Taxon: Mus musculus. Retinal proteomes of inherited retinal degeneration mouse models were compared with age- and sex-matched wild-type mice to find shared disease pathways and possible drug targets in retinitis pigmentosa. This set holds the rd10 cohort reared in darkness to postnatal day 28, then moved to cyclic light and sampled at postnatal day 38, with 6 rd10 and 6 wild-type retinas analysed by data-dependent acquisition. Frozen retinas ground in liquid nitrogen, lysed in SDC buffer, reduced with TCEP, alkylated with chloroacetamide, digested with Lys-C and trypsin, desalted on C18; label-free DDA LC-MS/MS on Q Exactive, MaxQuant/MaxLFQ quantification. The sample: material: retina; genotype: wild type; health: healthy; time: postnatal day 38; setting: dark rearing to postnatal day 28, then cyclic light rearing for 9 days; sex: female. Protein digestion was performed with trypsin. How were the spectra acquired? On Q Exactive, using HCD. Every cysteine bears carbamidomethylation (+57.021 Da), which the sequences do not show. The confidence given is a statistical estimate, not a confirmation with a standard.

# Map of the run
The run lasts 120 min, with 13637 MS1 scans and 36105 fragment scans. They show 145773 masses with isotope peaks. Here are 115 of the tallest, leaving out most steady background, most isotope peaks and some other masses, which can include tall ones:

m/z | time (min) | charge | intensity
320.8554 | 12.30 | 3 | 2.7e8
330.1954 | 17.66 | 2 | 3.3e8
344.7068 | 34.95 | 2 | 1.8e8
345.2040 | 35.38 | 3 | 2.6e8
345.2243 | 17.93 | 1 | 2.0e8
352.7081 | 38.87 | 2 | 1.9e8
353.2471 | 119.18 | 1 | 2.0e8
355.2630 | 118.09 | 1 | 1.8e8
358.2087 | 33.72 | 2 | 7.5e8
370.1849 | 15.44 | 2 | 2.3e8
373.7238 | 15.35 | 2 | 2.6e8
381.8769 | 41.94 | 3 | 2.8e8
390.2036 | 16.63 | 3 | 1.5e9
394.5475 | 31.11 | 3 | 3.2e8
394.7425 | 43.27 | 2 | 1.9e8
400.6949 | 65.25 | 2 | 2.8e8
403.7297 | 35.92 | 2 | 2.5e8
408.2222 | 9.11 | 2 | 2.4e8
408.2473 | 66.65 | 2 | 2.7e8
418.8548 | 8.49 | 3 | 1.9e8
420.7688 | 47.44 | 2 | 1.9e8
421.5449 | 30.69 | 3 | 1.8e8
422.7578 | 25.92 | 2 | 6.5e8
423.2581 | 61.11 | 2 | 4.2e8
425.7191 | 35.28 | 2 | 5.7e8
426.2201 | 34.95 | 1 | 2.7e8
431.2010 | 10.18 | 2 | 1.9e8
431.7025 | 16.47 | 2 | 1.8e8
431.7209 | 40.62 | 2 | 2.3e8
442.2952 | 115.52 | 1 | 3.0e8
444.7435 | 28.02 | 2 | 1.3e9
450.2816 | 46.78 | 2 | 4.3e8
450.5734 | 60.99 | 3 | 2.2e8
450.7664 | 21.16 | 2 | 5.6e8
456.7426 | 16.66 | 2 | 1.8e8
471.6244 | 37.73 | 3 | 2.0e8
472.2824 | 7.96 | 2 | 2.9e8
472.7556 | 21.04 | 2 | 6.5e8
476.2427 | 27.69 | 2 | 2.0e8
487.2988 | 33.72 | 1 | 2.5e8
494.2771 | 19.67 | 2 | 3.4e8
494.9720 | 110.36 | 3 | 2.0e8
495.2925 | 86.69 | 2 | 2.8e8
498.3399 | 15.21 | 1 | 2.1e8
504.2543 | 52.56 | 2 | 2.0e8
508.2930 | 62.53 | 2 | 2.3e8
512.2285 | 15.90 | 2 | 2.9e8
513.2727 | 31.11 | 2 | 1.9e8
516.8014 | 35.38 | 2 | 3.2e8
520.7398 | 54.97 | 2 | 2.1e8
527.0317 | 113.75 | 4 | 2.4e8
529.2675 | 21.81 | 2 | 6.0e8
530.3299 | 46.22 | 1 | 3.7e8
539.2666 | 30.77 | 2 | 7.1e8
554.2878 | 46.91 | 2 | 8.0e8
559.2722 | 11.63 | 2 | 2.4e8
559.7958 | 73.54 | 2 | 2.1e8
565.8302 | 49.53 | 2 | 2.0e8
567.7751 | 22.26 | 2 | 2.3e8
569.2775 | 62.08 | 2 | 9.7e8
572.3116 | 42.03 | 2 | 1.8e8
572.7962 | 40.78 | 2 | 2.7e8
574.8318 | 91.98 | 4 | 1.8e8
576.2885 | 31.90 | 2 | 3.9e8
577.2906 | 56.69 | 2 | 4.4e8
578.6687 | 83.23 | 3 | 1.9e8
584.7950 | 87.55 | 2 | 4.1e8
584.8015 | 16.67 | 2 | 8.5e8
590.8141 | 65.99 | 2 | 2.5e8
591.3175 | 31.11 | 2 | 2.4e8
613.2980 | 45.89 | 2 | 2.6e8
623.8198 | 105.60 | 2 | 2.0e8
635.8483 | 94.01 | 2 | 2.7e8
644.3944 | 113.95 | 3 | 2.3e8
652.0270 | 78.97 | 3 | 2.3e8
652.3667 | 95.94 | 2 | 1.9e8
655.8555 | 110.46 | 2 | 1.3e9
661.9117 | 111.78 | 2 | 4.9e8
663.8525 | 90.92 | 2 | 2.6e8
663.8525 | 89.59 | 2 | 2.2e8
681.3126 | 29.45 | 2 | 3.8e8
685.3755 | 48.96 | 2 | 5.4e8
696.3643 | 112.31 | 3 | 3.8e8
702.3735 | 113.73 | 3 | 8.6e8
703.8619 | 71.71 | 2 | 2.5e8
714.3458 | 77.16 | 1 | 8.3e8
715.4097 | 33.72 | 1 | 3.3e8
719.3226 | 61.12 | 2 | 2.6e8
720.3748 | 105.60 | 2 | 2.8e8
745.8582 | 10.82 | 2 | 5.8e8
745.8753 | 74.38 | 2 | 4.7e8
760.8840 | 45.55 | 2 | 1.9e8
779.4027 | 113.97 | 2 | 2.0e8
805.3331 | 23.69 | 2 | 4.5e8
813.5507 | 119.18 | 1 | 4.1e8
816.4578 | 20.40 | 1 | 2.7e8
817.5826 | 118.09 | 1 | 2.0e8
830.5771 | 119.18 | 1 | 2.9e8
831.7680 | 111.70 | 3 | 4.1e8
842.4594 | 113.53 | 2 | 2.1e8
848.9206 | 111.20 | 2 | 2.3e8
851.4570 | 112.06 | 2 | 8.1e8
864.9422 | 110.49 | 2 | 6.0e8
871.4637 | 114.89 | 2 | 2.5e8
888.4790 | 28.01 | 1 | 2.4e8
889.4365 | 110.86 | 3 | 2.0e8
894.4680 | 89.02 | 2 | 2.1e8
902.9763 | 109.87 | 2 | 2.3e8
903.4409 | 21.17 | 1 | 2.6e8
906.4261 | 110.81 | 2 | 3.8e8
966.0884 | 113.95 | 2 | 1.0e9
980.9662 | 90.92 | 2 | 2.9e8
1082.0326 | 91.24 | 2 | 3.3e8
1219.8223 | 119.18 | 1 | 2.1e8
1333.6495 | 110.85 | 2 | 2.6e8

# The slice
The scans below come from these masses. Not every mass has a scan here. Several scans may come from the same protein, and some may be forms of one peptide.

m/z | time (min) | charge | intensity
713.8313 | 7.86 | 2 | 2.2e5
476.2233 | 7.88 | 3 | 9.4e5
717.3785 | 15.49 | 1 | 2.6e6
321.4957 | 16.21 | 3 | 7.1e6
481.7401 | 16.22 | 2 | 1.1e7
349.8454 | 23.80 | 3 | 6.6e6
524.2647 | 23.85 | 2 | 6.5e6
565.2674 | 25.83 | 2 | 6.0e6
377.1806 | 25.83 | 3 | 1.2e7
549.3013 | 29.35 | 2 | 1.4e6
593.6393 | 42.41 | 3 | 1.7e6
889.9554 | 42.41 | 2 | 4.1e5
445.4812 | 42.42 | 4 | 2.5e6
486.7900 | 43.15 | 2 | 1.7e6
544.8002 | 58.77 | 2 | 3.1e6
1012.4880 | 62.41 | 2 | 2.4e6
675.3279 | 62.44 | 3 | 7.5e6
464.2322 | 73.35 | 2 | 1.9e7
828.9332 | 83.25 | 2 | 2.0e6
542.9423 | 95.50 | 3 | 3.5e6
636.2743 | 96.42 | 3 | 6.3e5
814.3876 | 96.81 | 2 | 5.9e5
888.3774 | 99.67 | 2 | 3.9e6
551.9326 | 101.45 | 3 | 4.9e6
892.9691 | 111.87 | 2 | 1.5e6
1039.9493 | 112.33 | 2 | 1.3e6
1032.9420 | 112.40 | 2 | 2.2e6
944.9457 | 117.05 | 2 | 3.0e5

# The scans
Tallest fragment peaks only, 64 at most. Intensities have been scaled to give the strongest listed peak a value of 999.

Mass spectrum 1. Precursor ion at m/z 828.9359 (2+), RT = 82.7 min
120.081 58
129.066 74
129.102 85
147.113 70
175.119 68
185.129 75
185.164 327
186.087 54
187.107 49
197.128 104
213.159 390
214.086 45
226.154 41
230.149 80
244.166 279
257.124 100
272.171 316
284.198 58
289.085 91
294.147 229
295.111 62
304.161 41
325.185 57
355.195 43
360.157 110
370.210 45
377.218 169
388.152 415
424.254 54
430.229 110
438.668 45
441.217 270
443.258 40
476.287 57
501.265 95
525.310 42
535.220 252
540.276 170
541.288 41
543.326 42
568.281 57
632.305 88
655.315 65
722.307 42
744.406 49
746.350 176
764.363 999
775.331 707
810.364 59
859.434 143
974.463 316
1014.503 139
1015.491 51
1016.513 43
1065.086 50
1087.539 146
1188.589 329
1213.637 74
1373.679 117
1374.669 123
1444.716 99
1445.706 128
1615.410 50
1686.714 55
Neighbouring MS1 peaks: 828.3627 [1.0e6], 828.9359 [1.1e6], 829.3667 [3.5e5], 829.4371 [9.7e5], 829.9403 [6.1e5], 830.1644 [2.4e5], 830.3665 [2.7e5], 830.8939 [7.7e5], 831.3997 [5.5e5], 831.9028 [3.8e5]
Proposed sequence: VLAGQTLDINMAGEPK
Assignment confidence: very strong, 99%
From: RNA-binding protein Raly (Raly, Q64012)
Interpreted peaks:
129.102: y1-H2O
147.113: y1
185.164: a2
213.159: b2
226.154: y2-H2O
244.166: y2
257.124: int. AGQ
284.198: b3
355.195: y3-H2O
370.210: int. LAGQ
430.229: y4
501.265: y5
632.305: y6
746.350: y7
859.434: y8
974.463: y9
1087.539: y10
1188.589: y11
1373.679: y13
1444.716: y14

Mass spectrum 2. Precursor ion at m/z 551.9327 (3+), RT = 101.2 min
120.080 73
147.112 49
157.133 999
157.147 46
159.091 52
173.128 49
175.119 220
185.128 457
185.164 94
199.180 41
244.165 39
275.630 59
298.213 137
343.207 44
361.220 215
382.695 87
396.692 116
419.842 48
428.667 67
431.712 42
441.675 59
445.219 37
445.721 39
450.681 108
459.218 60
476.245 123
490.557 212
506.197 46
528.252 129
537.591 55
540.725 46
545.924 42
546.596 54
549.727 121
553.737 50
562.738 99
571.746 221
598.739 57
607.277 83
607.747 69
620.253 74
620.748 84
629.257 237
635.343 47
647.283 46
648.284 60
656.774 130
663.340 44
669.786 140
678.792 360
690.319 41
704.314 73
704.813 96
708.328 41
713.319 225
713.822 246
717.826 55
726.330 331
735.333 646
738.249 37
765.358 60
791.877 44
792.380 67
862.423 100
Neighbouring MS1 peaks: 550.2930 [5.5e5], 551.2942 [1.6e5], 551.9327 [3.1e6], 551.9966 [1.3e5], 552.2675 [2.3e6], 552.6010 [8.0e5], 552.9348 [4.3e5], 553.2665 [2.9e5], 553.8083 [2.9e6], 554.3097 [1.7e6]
Proposed sequence: AILVDLEPGTMDSVR, carrying a calcium ion in place of two protons (+37.947 Da) at an undetermined site
Assignment confidence: strong, 90%
From: Tubulin beta-5 chain (Tubb5, P99024) (or a close relative)
Interpreted peaks:
157.133: a2
175.119: y1
185.128: b2
298.213: b3
343.207: y3-H2O
361.220: y3
431.712: y8++
459.218: y4-NH3
476.245: y4
490.557: y13+++
528.252: y14+++
545.924: precursor-H2O+++
620.253: y11-H2O++
620.748: y11-NH3++
629.257: y11++
635.343: a6
663.340: b6
669.786: y12-H2O++
678.792: y12++
690.319: y6-H2O
708.328: y6
726.330: y13-H2O++
735.333: y13++
765.358: y7
791.877: y14++
792.380: b7

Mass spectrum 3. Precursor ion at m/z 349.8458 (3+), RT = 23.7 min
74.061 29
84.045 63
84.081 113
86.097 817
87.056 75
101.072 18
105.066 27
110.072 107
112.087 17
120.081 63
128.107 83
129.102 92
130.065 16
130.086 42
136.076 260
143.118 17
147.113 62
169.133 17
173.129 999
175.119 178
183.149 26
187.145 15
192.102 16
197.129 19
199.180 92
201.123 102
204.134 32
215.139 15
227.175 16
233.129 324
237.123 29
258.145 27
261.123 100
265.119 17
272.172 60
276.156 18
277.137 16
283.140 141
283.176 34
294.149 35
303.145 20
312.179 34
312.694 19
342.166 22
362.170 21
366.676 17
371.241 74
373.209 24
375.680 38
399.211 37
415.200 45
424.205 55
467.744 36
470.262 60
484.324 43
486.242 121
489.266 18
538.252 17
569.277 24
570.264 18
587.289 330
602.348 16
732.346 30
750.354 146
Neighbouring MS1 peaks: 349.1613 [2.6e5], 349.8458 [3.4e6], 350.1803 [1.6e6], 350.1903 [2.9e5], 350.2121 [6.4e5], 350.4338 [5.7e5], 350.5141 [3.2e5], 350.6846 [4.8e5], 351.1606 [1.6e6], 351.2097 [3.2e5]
Proposed sequence: SIPYTSSHR
Assignment confidence: very strong, 99%
From: Gamma-crystallin A (Cryga, P04345)
Interpreted peaks:
74.061: imm(T)
86.097: imm(L/I)
110.072: imm(H)
112.087: imm(R-NH3)
136.076: imm(Y)
173.129: a2
175.119: y1
201.123: b2
233.129: int. PY-CO
237.123: int. YT-CO
261.123: int. PY
265.119: int. YT
283.140: y7+++
294.149: y5++
312.179: y2
362.170: int. PYT
366.676: y6-H2O++
375.680: y6++
399.211: y3
415.200: y7-H2O++
424.205: y7++
486.242: y4
569.277: y5-H2O
570.264: y5-NH3
587.289: y5
732.346: y6-H2O
750.354: y6

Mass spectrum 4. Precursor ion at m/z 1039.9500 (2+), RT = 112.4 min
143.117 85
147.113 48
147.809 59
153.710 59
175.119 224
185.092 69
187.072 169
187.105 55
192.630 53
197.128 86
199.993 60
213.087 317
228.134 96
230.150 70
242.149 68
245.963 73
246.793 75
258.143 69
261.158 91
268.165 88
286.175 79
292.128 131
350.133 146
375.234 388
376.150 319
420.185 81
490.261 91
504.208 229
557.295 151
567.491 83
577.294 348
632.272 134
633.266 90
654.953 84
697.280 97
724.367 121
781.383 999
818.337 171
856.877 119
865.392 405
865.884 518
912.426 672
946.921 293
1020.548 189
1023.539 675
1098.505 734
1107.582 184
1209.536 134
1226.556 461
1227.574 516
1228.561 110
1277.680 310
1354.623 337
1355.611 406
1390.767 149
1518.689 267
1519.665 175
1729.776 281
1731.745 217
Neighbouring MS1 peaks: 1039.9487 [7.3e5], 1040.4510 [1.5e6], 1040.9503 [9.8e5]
Proposed sequence: GEYPDYQQWMGFSDSIR
Assignment confidence: very strong, 99%
From: Gamma-crystallin B (Crygb, P04344) (or a close relative)
Interpreted peaks:
175.119: y1
185.092: int. PD-CO
187.072: b2
213.087: int. PD
292.128: int. YQ
350.133: b3
375.234: y3
376.150: int. YPD
420.185: int. YQQ
490.261: y4
504.208: int. PDYQ
577.294: y5
632.272: int. PDYQQ
724.367: y6
781.383: y7
856.877: y14-NH3++
865.392: y14++
912.426: y8
946.921: y15++
1098.505: y9
1209.536: y10-NH3
1226.556: y10
1354.623: y11
1729.776: y14

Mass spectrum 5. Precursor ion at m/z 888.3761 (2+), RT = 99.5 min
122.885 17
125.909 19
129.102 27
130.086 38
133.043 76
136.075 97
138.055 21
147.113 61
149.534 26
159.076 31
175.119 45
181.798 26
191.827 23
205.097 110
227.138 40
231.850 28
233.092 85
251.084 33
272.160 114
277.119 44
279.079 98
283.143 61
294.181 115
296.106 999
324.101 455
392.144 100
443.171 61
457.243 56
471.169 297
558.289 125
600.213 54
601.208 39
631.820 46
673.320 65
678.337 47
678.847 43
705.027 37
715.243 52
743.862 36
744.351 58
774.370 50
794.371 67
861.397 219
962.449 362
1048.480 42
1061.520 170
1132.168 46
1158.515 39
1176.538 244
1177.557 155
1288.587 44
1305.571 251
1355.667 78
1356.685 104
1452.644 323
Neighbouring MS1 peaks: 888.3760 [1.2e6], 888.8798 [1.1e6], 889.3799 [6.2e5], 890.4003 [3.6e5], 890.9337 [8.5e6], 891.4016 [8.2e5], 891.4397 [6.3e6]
Proposed sequence: CYFEDVTSTDTYFK
Assignment confidence: very strong, 99%
From: Synaptic vesicle glycoprotein 2B (Sv2b, Q8BG39)
Interpreted peaks:
129.102: y1-H2O
130.086: y1-NH3
133.043: a1
136.075: imm(Y)
147.113: y1
277.119: int. FE
294.181: y2
296.106: a2
324.101: b2
392.144: int. FED
443.171: a3
457.243: y3
471.169: b3
558.289: y4
600.213: b4
673.320: y5
715.243: b5
774.370: y6
861.397: y7
962.449: y8
1061.520: y9
1158.515: y10-H2O
1176.538: y10
1305.571: y11
1452.644: y12

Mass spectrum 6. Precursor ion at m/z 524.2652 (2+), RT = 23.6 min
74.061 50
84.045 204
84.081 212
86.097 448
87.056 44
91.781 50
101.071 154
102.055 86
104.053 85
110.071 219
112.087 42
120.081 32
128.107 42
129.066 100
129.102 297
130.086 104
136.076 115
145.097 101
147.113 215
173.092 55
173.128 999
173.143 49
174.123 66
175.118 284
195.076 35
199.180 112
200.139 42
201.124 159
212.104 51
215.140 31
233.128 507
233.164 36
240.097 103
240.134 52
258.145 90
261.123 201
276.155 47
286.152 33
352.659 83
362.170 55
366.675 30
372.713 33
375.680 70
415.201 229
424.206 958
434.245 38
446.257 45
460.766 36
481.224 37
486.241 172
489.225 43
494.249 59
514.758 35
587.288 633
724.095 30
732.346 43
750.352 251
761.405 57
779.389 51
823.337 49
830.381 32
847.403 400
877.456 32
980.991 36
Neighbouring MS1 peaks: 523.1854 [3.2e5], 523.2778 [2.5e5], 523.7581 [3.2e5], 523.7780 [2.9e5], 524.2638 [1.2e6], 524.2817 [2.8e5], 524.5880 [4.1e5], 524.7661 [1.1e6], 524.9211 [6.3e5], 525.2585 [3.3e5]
The same neutral mass as scan 3, at another charge and at about the same time. Recurring here: that scan's b2, y1, y4, y5, y6, y6++ and y7++.
Proposed sequence: SIPYTSSHR
Assignment confidence: very strong, 98%
From: Gamma-crystallin A (Cryga, P04345)
Interpreted peaks:
74.061: imm(T)
86.097: imm(L/I)
110.071: imm(H)
112.087: imm(R-NH3)
136.076: imm(Y)
173.128: a2
175.118: y1
201.124: b2
233.128: int. PY-CO
261.123: int. PY
362.170: int. PYT
366.675: y6-H2O++
375.680: y6++
415.201: y7-H2O++
424.206: y7++
486.241: y4
587.288: y5
732.346: y6-H2O
750.352: y6
830.381: y7-NH3
847.403: y7

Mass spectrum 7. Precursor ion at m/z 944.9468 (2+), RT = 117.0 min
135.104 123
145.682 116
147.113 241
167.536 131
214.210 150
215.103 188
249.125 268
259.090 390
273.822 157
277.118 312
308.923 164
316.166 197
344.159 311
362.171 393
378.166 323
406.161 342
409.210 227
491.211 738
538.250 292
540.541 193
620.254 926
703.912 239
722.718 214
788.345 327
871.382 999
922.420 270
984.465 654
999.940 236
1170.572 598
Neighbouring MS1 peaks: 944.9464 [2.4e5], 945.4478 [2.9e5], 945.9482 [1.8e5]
Proposed sequence: (ac)-ATFEEVSVLGFEEFDK
Assignment confidence: very strong, 99%
From: Thioredoxin domain-containing protein 17 (Txndc17, Q9CQM5)
Interpreted peaks:
147.113: y1
215.103: b2
249.125: int. TF
259.090: int. EE
277.118: int. FE
344.159: b3-H2O
362.171: b3
378.166: int. TFE
406.161: int. FEE
409.210: y3
491.211: b4
538.250: y4
620.254: b5
788.345: b7-H2O
871.382: y7
984.465: y8
1170.572: y10

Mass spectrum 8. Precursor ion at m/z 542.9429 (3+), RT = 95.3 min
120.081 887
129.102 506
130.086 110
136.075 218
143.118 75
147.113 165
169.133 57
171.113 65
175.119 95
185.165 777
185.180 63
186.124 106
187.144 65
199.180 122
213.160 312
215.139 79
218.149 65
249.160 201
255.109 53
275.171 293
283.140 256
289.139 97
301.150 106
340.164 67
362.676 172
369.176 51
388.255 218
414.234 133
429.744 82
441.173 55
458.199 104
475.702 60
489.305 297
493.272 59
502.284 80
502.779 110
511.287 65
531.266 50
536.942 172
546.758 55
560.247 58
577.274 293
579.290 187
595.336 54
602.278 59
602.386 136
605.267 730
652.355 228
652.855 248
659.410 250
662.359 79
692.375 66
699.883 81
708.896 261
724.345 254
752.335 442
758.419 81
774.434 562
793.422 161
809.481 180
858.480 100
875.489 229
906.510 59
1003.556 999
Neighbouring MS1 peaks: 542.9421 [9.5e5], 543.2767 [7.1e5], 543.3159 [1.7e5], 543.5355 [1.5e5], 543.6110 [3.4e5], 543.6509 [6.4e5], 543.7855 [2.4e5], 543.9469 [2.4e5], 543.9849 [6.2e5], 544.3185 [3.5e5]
Proposed sequence: unassigned

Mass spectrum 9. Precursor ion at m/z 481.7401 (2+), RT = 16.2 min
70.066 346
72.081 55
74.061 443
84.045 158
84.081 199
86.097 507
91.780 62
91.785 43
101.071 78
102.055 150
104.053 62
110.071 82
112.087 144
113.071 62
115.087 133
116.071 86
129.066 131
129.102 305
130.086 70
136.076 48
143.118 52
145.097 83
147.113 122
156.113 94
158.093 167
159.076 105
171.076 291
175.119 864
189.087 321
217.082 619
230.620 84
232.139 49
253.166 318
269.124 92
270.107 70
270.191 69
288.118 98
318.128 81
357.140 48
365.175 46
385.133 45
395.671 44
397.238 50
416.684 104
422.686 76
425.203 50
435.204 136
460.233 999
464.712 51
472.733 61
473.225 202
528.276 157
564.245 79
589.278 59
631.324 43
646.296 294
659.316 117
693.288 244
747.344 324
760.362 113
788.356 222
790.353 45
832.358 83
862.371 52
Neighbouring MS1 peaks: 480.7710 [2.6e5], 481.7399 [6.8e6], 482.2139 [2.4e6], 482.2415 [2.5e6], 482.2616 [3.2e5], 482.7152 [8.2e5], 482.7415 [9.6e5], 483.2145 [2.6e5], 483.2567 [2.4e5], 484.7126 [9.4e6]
Proposed sequence: LREEMER
Assignment confidence: very strong, 99%
From: Dynamin-1 (Dnm1, P39053) (or a close relative)
Interpreted peaks:
84.045: imm(E-H2O)
86.097: imm(L/I)
102.055: imm(E)
104.053: imm(M)
112.087: imm(R-NH3)
158.093: y1-NH3
175.119: y1
253.166: b2-NH3
270.191: b2
416.684: y6-NH3++
425.203: y6++
435.204: y3
472.733: precursor-H2O++
473.225: precursor-NH3++
528.276: b4
564.245: y4
631.324: a5
659.316: b5
693.288: y5
760.362: a6
788.356: b6
832.358: y6-NH3
Likely co-fragmented peptide: TDTGEPMGR [z=2] - b2 217.082, y2 232.139, b3 318.128, y4 460.233, y5 589.278, y6 646.296, y7 747.344, y8 862.371

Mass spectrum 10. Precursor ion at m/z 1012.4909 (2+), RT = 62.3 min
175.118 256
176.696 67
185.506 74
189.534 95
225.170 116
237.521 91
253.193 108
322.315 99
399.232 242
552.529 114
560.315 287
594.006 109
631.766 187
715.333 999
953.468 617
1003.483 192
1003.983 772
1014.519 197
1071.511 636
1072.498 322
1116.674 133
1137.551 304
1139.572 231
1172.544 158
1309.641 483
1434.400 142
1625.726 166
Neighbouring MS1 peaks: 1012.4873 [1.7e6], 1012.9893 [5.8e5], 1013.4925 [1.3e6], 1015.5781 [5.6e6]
Proposed sequence: RIEGSGDQIDTYELSGGAR
Assignment confidence: strong, 90%
From: Dynamin-1 (Dnm1, P39053)
Interpreted peaks:
175.118: y1
399.232: b3
560.315: y6
715.333: b7
953.468: y9
1003.483: precursor-H2O++
1003.983: precursor-NH3++
1071.511: b10
1172.544: b11
1309.641: y12
1625.726: y16

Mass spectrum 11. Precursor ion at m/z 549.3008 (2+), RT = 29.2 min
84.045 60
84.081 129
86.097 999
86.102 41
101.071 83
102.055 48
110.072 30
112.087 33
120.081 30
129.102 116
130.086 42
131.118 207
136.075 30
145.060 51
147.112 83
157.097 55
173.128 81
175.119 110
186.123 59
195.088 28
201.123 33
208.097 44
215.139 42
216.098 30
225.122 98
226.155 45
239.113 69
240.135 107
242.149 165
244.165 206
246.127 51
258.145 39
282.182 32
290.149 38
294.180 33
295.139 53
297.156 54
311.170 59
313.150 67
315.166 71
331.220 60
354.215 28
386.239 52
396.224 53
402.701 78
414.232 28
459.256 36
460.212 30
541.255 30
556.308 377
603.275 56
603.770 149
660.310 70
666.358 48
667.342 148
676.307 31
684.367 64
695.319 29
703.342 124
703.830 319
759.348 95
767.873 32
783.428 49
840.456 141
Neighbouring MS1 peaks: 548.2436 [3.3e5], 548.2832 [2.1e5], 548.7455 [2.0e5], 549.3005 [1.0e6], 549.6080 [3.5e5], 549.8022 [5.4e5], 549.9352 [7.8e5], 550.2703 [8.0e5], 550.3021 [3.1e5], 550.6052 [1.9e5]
Proposed sequence: GSLGVQPSQPK
Assignment confidence: very strong, 99%
From: Sterile alpha motif domain-containing protein 11 (Samd11, Q1RNF8)
Interpreted peaks:
84.045: imm(Q-NH3)
84.081: imm(K-NH3)
86.097: imm(L/I)
101.071: imm(Q)
129.102: y1-H2O
130.086: y1-NH3
145.060: b2
147.112: y1
157.097: int. GV
173.128: int. SL-CO
201.123: int. SL
216.098: int. SQ
226.155: y2-H2O
240.135: b3-H2O
244.165: y2
258.145: b3
295.139: int. QPS-H2O
297.156: b4-H2O
313.150: int. QPS
315.166: b4
354.215: y3-H2O
386.239: a5
396.224: b5-H2O
414.232: b5
459.256: y4
556.308: y5
666.358: y6-H2O
667.342: y6-NH3
684.367: y6
783.428: y7
840.456: y8

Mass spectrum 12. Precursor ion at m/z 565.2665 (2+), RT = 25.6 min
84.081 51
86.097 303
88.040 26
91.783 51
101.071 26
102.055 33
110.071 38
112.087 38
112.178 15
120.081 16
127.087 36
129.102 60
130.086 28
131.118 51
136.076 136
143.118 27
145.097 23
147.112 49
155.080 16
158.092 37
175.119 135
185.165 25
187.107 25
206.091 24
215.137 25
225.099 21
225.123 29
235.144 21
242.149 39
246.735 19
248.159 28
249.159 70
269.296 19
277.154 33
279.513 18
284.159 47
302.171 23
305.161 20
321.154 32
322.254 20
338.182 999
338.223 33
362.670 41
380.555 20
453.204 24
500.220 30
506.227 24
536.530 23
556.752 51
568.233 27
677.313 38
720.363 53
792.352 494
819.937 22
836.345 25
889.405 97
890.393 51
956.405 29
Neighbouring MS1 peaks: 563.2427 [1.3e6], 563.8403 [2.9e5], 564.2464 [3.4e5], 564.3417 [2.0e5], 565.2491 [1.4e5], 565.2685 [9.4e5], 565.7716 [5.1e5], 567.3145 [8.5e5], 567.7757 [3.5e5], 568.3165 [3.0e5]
Proposed sequence: LYERDDYR
Assignment confidence: very strong, 99%
From: Gamma-crystallin A (Cryga, P04345)
Interpreted peaks:
86.097: imm(L/I)
88.040: imm(D)
102.055: imm(E)
112.087: imm(R-NH3)
136.076: imm(Y)
158.092: y1-NH3
175.119: y1
249.159: a2
277.154: b2
321.154: y2-NH3
338.182: y2
362.670: y5++
453.204: y3
500.220: y7-NH3++
556.752: precursor-NH3++
568.233: y4
677.313: b5
792.352: b6
836.345: y6-NH3

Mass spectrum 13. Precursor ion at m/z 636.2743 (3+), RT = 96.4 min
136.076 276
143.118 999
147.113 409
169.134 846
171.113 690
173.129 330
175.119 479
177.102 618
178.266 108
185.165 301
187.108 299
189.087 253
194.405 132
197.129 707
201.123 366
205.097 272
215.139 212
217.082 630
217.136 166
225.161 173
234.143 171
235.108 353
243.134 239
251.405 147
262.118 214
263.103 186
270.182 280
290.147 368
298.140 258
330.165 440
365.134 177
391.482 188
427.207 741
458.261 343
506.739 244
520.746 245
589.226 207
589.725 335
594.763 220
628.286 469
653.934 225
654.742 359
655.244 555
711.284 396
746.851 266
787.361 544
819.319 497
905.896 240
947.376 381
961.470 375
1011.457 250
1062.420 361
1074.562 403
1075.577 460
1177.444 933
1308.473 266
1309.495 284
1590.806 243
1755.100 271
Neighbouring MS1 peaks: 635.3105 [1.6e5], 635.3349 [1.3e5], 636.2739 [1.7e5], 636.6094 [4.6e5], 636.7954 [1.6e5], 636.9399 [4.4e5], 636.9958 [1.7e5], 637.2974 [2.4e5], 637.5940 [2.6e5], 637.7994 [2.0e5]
Proposed sequence: GLVSELMDDCSCIHDR
Assignment confidence: very strong, 99%
From: Gamma-crystallin A (Cryga, P04345)
Interpreted peaks:
143.118: a2
171.113: b2
175.119: y1
205.097: y3-H2O++
270.182: b3
290.147: y2
330.165: int. SEL
427.207: y3
589.226: y9++
654.742: y10++
655.244: y10++ 13C
711.284: y11++
787.361: y6
819.319: y13++
947.376: y7
1062.420: y8
1177.444: y9
1308.473: y10

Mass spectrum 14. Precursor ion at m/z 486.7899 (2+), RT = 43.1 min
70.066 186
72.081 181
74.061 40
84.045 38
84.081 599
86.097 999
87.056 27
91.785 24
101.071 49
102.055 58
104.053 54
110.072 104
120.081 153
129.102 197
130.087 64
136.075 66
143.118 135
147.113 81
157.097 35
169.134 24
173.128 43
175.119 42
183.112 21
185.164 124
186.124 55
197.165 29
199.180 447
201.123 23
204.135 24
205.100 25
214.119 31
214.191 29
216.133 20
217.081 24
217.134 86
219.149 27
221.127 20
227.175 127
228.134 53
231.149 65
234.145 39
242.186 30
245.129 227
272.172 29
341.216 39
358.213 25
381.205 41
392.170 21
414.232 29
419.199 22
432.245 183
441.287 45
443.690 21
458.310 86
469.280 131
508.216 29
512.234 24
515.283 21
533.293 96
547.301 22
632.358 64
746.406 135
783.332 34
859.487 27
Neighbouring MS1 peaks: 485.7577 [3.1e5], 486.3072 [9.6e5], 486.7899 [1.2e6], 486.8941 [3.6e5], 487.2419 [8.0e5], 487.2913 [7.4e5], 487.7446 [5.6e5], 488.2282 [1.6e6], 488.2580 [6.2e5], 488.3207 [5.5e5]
Proposed sequence: LLNVTPTSK
Assignment confidence: very strong, 99%
From: Cone cGMP-specific 3',5'-cyclic phosphodiesterase subunit alpha' (Pde6c, Q91ZQ1)
Interpreted peaks:
70.066: imm(P)
72.081: imm(V)
74.061: imm(T)
84.081: imm(K-NH3)
86.097: imm(L/I)
87.056: imm(N)
129.102: y1-H2O
130.087: y1-NH3
147.113: y1
173.128: int. VT-CO
183.112: int. VT-H2O
186.124: int. NV-CO
199.180: a2
201.123: int. VT
214.119: int. NV
216.133: y2-H2O
227.175: b2
228.134: int. LN
234.145: y2
341.216: b3
414.232: y4-H2O
432.245: y4
515.283: y5-H2O
533.293: y5
632.358: y6
746.406: y7
859.487: y8

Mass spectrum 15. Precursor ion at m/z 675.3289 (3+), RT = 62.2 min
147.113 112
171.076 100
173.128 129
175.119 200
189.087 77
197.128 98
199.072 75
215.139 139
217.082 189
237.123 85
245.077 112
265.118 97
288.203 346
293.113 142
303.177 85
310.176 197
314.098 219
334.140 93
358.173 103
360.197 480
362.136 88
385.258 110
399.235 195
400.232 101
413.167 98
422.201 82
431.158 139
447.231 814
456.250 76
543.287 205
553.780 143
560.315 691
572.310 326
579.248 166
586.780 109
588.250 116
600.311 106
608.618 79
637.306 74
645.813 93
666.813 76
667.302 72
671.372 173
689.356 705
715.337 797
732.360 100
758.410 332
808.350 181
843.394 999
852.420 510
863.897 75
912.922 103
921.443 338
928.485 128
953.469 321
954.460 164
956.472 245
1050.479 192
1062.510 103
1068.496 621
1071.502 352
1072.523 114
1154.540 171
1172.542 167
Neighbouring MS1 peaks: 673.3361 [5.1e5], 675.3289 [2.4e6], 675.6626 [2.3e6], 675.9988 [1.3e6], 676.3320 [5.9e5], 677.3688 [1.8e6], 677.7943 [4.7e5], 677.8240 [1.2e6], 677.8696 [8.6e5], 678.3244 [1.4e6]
Same neutral mass as scan 10, in a different charge state and at about the same time. Recurring here: that scan's b3, b7, b10, y1, y6 and y9.
Proposed sequence: RIEGSGDQIDTYELSGGAR
Assignment confidence: very strong, 99%
From: Dynamin-1 (Dnm1, P39053)
Interpreted peaks:
175.119: y1
189.087: int. DT-CO
199.072: int. DT-H2O
217.082: int. DT
237.123: int. TY-CO
265.118: int. TY
293.113: int. YE
303.177: y3
358.173: b7++
360.197: y4
399.235: b3
422.201: b8++
447.231: y5
543.287: b5
560.315: y6
572.310: a6
586.780: b11++
600.311: b6
689.356: y7
715.337: b7
843.394: b8
852.420: y8
928.485: a9
953.469: y9
956.472: b9
1050.479: y10-H2O
1068.496: y10
1071.502: b10
1154.540: b11-H2O

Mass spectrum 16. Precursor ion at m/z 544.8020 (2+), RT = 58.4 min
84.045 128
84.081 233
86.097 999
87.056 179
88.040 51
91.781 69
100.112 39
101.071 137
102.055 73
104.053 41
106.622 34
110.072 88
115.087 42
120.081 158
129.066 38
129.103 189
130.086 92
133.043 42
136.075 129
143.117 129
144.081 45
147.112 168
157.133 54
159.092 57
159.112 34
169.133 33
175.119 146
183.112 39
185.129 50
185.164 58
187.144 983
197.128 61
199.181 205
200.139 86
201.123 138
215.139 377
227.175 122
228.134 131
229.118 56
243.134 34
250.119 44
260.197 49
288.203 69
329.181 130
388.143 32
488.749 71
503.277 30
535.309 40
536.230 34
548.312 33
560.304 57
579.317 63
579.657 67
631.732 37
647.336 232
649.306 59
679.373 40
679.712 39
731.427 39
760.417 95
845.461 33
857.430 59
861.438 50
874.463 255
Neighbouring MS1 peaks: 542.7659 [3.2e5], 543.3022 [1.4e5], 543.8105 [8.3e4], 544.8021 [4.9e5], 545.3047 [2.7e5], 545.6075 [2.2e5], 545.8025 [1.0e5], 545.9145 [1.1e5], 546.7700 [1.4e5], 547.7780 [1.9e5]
Proposed sequence: TLNLSGNELK
Assignment confidence: very strong, 99%
From: Nuclear RNA export factor 1 (Nxf1, Q99JX7)
Interpreted peaks:
84.045: imm(E-H2O)
84.081: imm(K-NH3)
86.097: imm(L/I)
87.056: imm(N)
102.055: imm(E)
129.103: y1-H2O
130.086: y1-NH3
147.112: y1
183.112: int. LS-H2O
187.144: a2
197.128: b2-H2O
200.139: int. LN-CO
201.123: int. LS
215.139: b2
228.134: int. LN
243.134: int. EL
260.197: y2
329.181: b3
388.143: int. SGNE
503.277: y4
560.304: y5
647.336: y6
760.417: y7
857.430: y8-NH3
874.463: y8

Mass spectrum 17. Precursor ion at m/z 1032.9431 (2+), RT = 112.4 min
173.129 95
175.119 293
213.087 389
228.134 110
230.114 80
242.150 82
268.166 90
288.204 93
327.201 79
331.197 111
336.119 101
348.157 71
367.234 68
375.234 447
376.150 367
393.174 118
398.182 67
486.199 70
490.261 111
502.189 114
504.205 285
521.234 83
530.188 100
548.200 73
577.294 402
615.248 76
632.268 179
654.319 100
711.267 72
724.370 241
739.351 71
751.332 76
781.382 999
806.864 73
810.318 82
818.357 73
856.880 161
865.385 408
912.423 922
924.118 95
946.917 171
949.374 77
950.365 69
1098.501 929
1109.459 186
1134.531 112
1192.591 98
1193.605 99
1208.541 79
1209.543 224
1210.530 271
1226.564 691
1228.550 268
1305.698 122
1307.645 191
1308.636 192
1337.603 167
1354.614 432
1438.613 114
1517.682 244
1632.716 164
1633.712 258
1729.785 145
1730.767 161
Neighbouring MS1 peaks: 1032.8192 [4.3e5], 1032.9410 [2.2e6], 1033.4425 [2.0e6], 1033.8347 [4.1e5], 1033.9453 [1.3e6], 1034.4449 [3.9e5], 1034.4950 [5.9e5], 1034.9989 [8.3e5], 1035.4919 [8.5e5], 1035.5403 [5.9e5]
Proposed sequence: GDYPDYQQWMGFSDSIR
Assignment confidence: very strong, 99%
From: Gamma-crystallin A (Cryga, P04345)
Interpreted peaks:
175.119: y1
213.087: int. PD
288.204: y2
336.119: b3
375.234: y3
376.150: int. DYP
490.261: y4
504.205: int. PDYQ
530.188: b5-H2O
548.200: b5
577.294: y5
632.268: int. PDYQQ
711.267: b6
724.370: y6
781.382: y7
856.880: y14-NH3++
865.385: y14++
912.423: y8
946.917: y15++
949.374: b8-H2O
1098.501: y9
1208.541: y10-H2O
1209.543: y10-NH3
1226.564: y10
1337.603: y11-NH3
1354.614: y11
1517.682: y12
1632.716: y13
1633.712: y13 13C

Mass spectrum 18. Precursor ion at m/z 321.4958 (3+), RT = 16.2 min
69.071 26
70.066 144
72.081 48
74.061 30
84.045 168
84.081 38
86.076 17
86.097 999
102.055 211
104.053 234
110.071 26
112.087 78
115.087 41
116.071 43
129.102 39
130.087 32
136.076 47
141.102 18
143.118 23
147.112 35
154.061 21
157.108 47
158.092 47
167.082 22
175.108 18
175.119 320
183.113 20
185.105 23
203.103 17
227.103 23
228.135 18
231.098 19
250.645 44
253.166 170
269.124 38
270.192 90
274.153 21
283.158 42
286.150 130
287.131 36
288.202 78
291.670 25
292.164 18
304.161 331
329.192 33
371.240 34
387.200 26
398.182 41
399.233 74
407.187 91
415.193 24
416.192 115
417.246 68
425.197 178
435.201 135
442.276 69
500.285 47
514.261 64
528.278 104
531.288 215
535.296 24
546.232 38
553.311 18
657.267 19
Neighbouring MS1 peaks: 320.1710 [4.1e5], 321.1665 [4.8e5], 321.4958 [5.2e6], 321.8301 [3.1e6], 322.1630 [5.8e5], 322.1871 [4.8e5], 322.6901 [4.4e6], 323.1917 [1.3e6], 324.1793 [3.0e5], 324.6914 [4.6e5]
Same neutral mass as scan 9, in a different charge state and at about the same time. Recurring here: that scan's b2, b4, y1, y3 and y6++.
Proposed sequence: LREEMER
Assignment confidence: very strong, 99%
From: Dynamin-1 (Dnm1, P39053) (or a close relative)
Interpreted peaks:
84.045: imm(E-H2O)
86.097: imm(L/I)
102.055: imm(E)
104.053: imm(M)
112.087: imm(R-NH3)
157.108: y1-H2O
158.092: y1-NH3
175.119: y1
253.166: b2-NH3
270.192: b2
286.150: y2-H2O
287.131: y2-NH3
304.161: y2
371.240: a3
399.233: b3
415.193: int. REE
416.192: y6-H2O++
425.197: y6++
435.201: y3
500.285: a4
528.278: b4
546.232: y4-H2O

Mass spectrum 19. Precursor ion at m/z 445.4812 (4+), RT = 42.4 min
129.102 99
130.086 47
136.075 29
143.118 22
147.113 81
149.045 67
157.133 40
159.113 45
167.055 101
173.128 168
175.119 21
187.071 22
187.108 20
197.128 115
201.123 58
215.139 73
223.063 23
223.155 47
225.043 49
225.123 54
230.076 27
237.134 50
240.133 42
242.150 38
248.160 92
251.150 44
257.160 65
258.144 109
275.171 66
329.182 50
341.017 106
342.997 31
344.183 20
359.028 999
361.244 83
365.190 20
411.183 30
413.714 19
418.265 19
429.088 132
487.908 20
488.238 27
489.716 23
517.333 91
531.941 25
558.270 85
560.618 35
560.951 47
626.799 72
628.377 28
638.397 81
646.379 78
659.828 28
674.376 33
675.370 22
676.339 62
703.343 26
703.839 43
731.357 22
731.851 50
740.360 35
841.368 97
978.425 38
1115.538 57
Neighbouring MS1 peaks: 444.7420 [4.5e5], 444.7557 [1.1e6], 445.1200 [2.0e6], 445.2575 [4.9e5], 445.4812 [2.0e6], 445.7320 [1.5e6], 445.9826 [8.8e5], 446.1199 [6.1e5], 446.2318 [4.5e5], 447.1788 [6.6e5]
Proposed sequence: VSLQVHPDRVEEDQK
Assignment confidence: very strong, 99%
From: DnaJ homolog subfamily C member 9 (Dnajc9, Q91WN1)
Interpreted peaks:
129.102: y1-H2O
130.086: y1-NH3
147.113: y1
159.113: a2
187.108: b2
257.160: y2-H2O
258.144: y2-NH3
275.171: y2
558.270: y9++
560.618: y14+++
560.951: y14+++ 13C
626.799: y10++
676.339: y11++
731.357: y12-H2O++
731.851: y12-NH3++
740.360: y12++
1115.538: y9

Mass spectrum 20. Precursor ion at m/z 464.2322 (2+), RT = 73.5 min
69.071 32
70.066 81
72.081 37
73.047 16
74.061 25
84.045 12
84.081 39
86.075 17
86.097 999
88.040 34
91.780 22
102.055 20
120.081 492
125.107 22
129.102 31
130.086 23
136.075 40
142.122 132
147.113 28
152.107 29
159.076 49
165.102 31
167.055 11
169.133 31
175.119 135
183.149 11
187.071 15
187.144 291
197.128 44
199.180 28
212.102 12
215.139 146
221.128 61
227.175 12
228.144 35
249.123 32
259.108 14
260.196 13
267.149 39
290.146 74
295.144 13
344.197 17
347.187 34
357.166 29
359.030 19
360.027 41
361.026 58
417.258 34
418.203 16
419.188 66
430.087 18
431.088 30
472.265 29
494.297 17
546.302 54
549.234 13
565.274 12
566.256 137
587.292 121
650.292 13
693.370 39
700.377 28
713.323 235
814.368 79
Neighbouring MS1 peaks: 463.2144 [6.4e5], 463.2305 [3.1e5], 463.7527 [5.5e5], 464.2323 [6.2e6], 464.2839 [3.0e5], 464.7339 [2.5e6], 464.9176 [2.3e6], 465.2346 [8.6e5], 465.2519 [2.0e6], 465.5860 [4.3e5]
Proposed sequence: ITFFEDR
Assignment confidence: very strong, 99%
From: Gamma-crystallin B (Crygb, P04344) (or a close relative)
Interpreted peaks:
74.061: imm(T)
84.045: imm(E-H2O)
86.097: imm(L/I)
88.040: imm(D)
102.055: imm(E)
120.081: imm(F)
175.119: y1
187.144: a2
197.128: b2-H2O
215.139: b2
221.128: int. TF-CO
249.123: int. TF
267.149: int. FF-CO
290.146: y2
295.144: int. FF
344.197: b3-H2O
357.166: y5++
419.188: y3
549.234: y4-NH3
566.256: y4
713.323: y5
814.368: y6
Likely co-fragmented peptide: RAPFDLFENRK [z=3] - y1 147.113, b2 228.144, y3 417.258, b4 472.265, y4 546.302, b5 587.292, y5 693.370, b6 700.377

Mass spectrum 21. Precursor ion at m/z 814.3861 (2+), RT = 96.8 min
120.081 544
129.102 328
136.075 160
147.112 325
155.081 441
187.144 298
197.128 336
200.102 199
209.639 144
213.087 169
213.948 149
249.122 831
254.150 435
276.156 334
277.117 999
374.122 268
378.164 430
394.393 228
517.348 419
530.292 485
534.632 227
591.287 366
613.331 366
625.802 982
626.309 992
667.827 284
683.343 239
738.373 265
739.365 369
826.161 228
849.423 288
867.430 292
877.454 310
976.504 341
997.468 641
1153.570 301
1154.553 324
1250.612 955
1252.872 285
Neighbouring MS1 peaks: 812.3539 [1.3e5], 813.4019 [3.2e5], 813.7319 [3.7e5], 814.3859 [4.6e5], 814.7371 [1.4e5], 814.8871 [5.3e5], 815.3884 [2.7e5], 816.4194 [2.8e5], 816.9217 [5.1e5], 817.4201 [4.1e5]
Proposed sequence: FETPGVMQFSVEEK
Assignment confidence: very strong, 99%
From: 2-oxoglutarate dehydrogenase-like, mitochondrial (Ogdhl, E9Q7L0)
Interpreted peaks:
120.081: imm(F)
129.102: y1-H2O
147.112: y1
155.081: int. PG
249.122: a2
254.150: int. PGV
276.156: y2
277.117: b2
378.164: b3
591.287: y5
625.802: y11++
626.309: y11++ 13C
667.827: y12-NH3++
738.373: y6
997.468: y8
1153.570: y10
1250.612: y11

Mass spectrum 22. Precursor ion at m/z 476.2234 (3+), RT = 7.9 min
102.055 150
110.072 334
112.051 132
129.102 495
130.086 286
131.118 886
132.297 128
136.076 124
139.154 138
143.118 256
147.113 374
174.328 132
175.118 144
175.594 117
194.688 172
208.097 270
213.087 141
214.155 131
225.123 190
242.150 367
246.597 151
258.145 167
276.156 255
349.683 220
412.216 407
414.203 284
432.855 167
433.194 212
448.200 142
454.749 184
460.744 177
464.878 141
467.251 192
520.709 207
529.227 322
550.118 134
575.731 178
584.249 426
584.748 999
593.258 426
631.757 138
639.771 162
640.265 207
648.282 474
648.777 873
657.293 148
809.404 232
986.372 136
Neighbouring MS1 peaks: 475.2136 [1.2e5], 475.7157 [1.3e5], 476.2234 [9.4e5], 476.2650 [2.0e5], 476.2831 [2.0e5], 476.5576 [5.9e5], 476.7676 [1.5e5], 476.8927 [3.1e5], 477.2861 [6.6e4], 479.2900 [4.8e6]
Proposed sequence: LQQDDEHREEK
Assignment confidence: very strong, 99%
From: Zinc finger protein 37 (Zfp37, P17141)
Interpreted peaks:
102.055: imm(E)
110.072: imm(H)
129.102: y1-H2O
130.086: y1-NH3
147.113: y1
214.155: a2
225.123: b2-NH3
242.150: b2
258.145: y2-H2O
276.156: y2
349.683: y5++
414.203: y6++
529.227: y8++
584.249: y9-H2O++
584.748: y9-NH3++
593.258: y9++
648.282: y10-H2O++
648.777: y10-NH3++
657.293: y10++

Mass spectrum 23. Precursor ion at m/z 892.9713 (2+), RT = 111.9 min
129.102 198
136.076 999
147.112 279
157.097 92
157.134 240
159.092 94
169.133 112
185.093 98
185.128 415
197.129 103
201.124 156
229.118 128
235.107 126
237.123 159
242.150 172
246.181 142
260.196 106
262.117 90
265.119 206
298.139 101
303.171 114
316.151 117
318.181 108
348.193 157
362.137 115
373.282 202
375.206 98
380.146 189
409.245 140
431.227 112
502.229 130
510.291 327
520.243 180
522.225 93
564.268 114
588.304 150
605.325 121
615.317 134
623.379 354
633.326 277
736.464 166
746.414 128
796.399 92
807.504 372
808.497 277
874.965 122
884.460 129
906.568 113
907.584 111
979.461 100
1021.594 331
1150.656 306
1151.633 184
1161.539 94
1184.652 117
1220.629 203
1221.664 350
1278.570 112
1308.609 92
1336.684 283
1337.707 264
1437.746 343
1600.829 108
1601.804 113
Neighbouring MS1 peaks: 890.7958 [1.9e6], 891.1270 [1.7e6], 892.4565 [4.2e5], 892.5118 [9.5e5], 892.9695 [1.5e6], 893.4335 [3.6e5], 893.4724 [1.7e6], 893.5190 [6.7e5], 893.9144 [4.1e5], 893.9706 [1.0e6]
Proposed sequence: IAYTDAEDVAILTYVK
Assignment confidence: very strong, 99%
From: Telomeric repeat-binding factor 2-interacting protein 1 (Terf2ip, Q91VL8)
Interpreted peaks:
129.102: y1-H2O
136.076: imm(Y)
147.112: y1
157.134: a2
185.128: b2
235.107: int. AY
237.123: int. YT-CO
246.181: y2
265.119: int. YT
348.193: b3
362.137: int. YTD-H2O
380.146: int. YTD
409.245: y3
431.227: b4-H2O
510.291: y4
564.268: b5
623.379: y5
736.464: y6
807.504: y7
884.460: precursor-NH3++
906.568: y8
1021.594: y9
1150.656: y10
1221.664: y11
1336.684: y12
1437.746: y13
1600.829: y14

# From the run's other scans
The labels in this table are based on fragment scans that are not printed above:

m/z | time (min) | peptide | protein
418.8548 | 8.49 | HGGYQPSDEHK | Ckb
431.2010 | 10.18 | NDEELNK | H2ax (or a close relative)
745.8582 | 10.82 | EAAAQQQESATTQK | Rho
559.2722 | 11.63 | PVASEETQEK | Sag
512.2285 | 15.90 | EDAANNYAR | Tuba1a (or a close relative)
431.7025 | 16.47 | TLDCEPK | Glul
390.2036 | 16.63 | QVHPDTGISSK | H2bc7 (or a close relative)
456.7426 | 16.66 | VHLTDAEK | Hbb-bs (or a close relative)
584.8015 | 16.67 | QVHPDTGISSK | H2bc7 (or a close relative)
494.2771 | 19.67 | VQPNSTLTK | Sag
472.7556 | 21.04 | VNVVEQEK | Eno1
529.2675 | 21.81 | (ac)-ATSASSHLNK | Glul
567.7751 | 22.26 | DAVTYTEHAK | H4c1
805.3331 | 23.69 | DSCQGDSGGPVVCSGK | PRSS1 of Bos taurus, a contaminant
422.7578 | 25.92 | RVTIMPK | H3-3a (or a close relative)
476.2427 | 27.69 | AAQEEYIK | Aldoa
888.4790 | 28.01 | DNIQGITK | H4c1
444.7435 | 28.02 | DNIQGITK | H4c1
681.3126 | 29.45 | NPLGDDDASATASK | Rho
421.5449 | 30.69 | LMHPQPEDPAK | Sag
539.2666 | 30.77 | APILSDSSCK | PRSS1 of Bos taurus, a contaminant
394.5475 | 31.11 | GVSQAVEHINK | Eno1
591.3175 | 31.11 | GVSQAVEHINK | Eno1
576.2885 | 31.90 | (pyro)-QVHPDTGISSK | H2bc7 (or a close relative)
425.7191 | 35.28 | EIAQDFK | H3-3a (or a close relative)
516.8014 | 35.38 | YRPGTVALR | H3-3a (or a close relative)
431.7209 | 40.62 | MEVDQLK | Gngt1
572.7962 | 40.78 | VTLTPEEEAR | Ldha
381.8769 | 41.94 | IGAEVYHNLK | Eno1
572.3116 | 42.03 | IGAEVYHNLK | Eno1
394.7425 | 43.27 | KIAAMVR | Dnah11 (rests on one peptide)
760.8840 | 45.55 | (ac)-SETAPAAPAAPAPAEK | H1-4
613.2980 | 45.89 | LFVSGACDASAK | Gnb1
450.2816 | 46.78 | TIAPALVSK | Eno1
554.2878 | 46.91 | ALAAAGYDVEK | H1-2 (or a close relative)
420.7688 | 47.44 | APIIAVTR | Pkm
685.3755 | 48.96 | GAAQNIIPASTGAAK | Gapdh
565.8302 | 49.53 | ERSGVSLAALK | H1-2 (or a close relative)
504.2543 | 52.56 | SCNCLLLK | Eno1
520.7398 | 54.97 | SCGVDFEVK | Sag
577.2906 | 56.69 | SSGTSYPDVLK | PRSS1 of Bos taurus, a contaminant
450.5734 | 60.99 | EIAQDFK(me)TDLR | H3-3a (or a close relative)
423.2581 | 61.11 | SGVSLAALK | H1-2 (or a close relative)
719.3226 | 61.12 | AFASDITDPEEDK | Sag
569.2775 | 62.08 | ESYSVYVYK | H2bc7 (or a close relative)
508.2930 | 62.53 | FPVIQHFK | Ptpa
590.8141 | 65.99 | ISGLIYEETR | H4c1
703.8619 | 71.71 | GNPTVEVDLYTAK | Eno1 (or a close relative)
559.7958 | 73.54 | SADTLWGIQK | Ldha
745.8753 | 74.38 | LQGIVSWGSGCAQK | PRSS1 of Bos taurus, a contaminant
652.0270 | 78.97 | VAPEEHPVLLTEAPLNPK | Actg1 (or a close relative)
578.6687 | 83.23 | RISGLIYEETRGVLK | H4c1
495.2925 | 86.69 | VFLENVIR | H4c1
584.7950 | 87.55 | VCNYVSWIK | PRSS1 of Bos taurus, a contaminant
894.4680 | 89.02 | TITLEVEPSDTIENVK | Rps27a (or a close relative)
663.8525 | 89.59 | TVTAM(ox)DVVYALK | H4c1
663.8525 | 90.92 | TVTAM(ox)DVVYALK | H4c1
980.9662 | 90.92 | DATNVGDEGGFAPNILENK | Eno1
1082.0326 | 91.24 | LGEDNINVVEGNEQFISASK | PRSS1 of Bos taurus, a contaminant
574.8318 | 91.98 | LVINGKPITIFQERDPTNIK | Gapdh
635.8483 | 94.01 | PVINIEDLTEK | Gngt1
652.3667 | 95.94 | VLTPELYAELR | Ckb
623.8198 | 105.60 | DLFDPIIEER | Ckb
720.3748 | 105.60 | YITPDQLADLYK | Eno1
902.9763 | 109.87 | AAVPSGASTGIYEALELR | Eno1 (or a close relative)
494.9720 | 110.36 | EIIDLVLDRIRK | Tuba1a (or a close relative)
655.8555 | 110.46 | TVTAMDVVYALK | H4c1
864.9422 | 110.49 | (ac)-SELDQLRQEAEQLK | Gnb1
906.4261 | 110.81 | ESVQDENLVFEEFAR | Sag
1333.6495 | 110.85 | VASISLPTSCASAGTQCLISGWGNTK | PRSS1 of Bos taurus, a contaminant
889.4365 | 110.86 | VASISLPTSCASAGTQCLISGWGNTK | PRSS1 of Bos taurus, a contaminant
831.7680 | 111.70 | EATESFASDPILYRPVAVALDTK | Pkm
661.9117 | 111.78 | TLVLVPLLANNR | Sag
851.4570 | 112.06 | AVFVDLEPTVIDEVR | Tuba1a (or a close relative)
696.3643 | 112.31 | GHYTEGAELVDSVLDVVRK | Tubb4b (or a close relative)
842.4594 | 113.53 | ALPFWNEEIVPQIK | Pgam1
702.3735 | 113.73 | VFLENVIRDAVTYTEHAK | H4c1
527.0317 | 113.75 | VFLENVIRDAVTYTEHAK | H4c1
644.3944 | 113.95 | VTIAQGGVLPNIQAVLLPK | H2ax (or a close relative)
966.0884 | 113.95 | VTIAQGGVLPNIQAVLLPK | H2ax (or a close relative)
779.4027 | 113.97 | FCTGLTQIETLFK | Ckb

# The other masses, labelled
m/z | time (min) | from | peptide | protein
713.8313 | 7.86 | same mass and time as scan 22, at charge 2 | LQQDDEHREEK | Zfp37
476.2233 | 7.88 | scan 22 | LQQDDEHREEK | Zfp37
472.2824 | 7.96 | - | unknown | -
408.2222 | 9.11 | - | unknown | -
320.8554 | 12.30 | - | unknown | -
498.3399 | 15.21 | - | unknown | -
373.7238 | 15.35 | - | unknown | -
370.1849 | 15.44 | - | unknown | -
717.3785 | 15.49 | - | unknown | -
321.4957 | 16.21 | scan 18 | LREEMER | Dnm1 (or a close relative)
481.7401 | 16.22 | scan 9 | LREEMER | Dnm1 (or a close relative)
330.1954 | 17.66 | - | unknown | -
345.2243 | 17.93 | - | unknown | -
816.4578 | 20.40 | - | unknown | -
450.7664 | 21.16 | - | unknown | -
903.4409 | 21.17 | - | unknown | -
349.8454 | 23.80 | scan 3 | SIPYTSSHR | Cryga
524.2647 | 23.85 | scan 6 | SIPYTSSHR | Cryga
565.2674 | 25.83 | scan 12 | LYERDDYR | Cryga
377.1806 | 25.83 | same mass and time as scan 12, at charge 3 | LYERDDYR | Cryga
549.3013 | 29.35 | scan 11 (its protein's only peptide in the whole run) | GSLGVQPSQPK | Samd11 (rests on one peptide)
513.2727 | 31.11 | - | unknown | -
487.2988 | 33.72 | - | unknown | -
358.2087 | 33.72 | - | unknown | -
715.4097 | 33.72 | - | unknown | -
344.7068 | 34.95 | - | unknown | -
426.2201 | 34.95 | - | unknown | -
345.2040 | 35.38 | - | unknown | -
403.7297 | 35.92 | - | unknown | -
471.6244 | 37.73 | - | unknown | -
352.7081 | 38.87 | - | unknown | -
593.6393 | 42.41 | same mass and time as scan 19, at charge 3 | VSLQVHPDRVEEDQK | Dnajc9
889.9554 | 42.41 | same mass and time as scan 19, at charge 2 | VSLQVHPDRVEEDQK | Dnajc9
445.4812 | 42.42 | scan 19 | VSLQVHPDRVEEDQK | Dnajc9
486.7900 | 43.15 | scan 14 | LLNVTPTSK | Pde6c
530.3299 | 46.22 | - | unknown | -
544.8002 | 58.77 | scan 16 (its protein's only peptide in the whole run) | TLNLSGNELK | Nxf1 (rests on one peptide)
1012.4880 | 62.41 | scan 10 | RIEGSGDQIDTYELSGGAR | Dnm1
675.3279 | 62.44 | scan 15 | RIEGSGDQIDTYELSGGAR | Dnm1
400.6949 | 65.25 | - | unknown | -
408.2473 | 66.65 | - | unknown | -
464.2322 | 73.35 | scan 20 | ITFFEDR | Crygb (or a close relative)
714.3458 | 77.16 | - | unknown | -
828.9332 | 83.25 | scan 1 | VLAGQTLDINMAGEPK | Raly
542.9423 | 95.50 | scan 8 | unknown | -
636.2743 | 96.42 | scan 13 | GLVSELMDDCSCIHDR | Cryga
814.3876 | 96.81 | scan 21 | FETPGVMQFSVEEK | Ogdhl
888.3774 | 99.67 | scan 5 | CYFEDVTSTDTYFK | Sv2b
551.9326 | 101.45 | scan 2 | AILVDLEPGTMDSVR + a calcium ion in place of two protons (+37.947 Da) (site open) | Tubb5 (or a close relative)
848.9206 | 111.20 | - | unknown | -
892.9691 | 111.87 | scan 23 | IAYTDAEDVAILTYVK | Terf2ip
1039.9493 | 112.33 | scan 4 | GEYPDYQQWMGFSDSIR | Crygb (or a close relative)
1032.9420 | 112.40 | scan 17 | GDYPDYQQWMGFSDSIR | Cryga
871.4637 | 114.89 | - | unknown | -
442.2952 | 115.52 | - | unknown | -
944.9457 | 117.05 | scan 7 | (ac)-ATFEEVSVLGFEEFDK | Txndc17
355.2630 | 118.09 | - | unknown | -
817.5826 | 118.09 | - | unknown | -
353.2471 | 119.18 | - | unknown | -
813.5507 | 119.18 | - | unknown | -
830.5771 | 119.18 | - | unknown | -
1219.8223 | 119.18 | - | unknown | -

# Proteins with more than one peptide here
- Scans 3, 6, 12, 13 and 17: 4 peptides of Gamma-crystallin A (Cryga, P04345). These scans cover residues 61-77, 81-89 and 92-115 of its 174 residues.
- Scans 4 and 20: 2 peptides of Gamma-crystallin B (Crygb, P04344). These scans cover residues 4-10 and 61-77 of its 175 residues. Each could also come from a close relative.
- Scans 9, 10, 15 and 18: 2 peptides of Dynamin-1 (Dnm1, P39053). These scans cover residues 343-361 and 452-458 of its 867 residues. 1 of the peptides could also come from a close relative.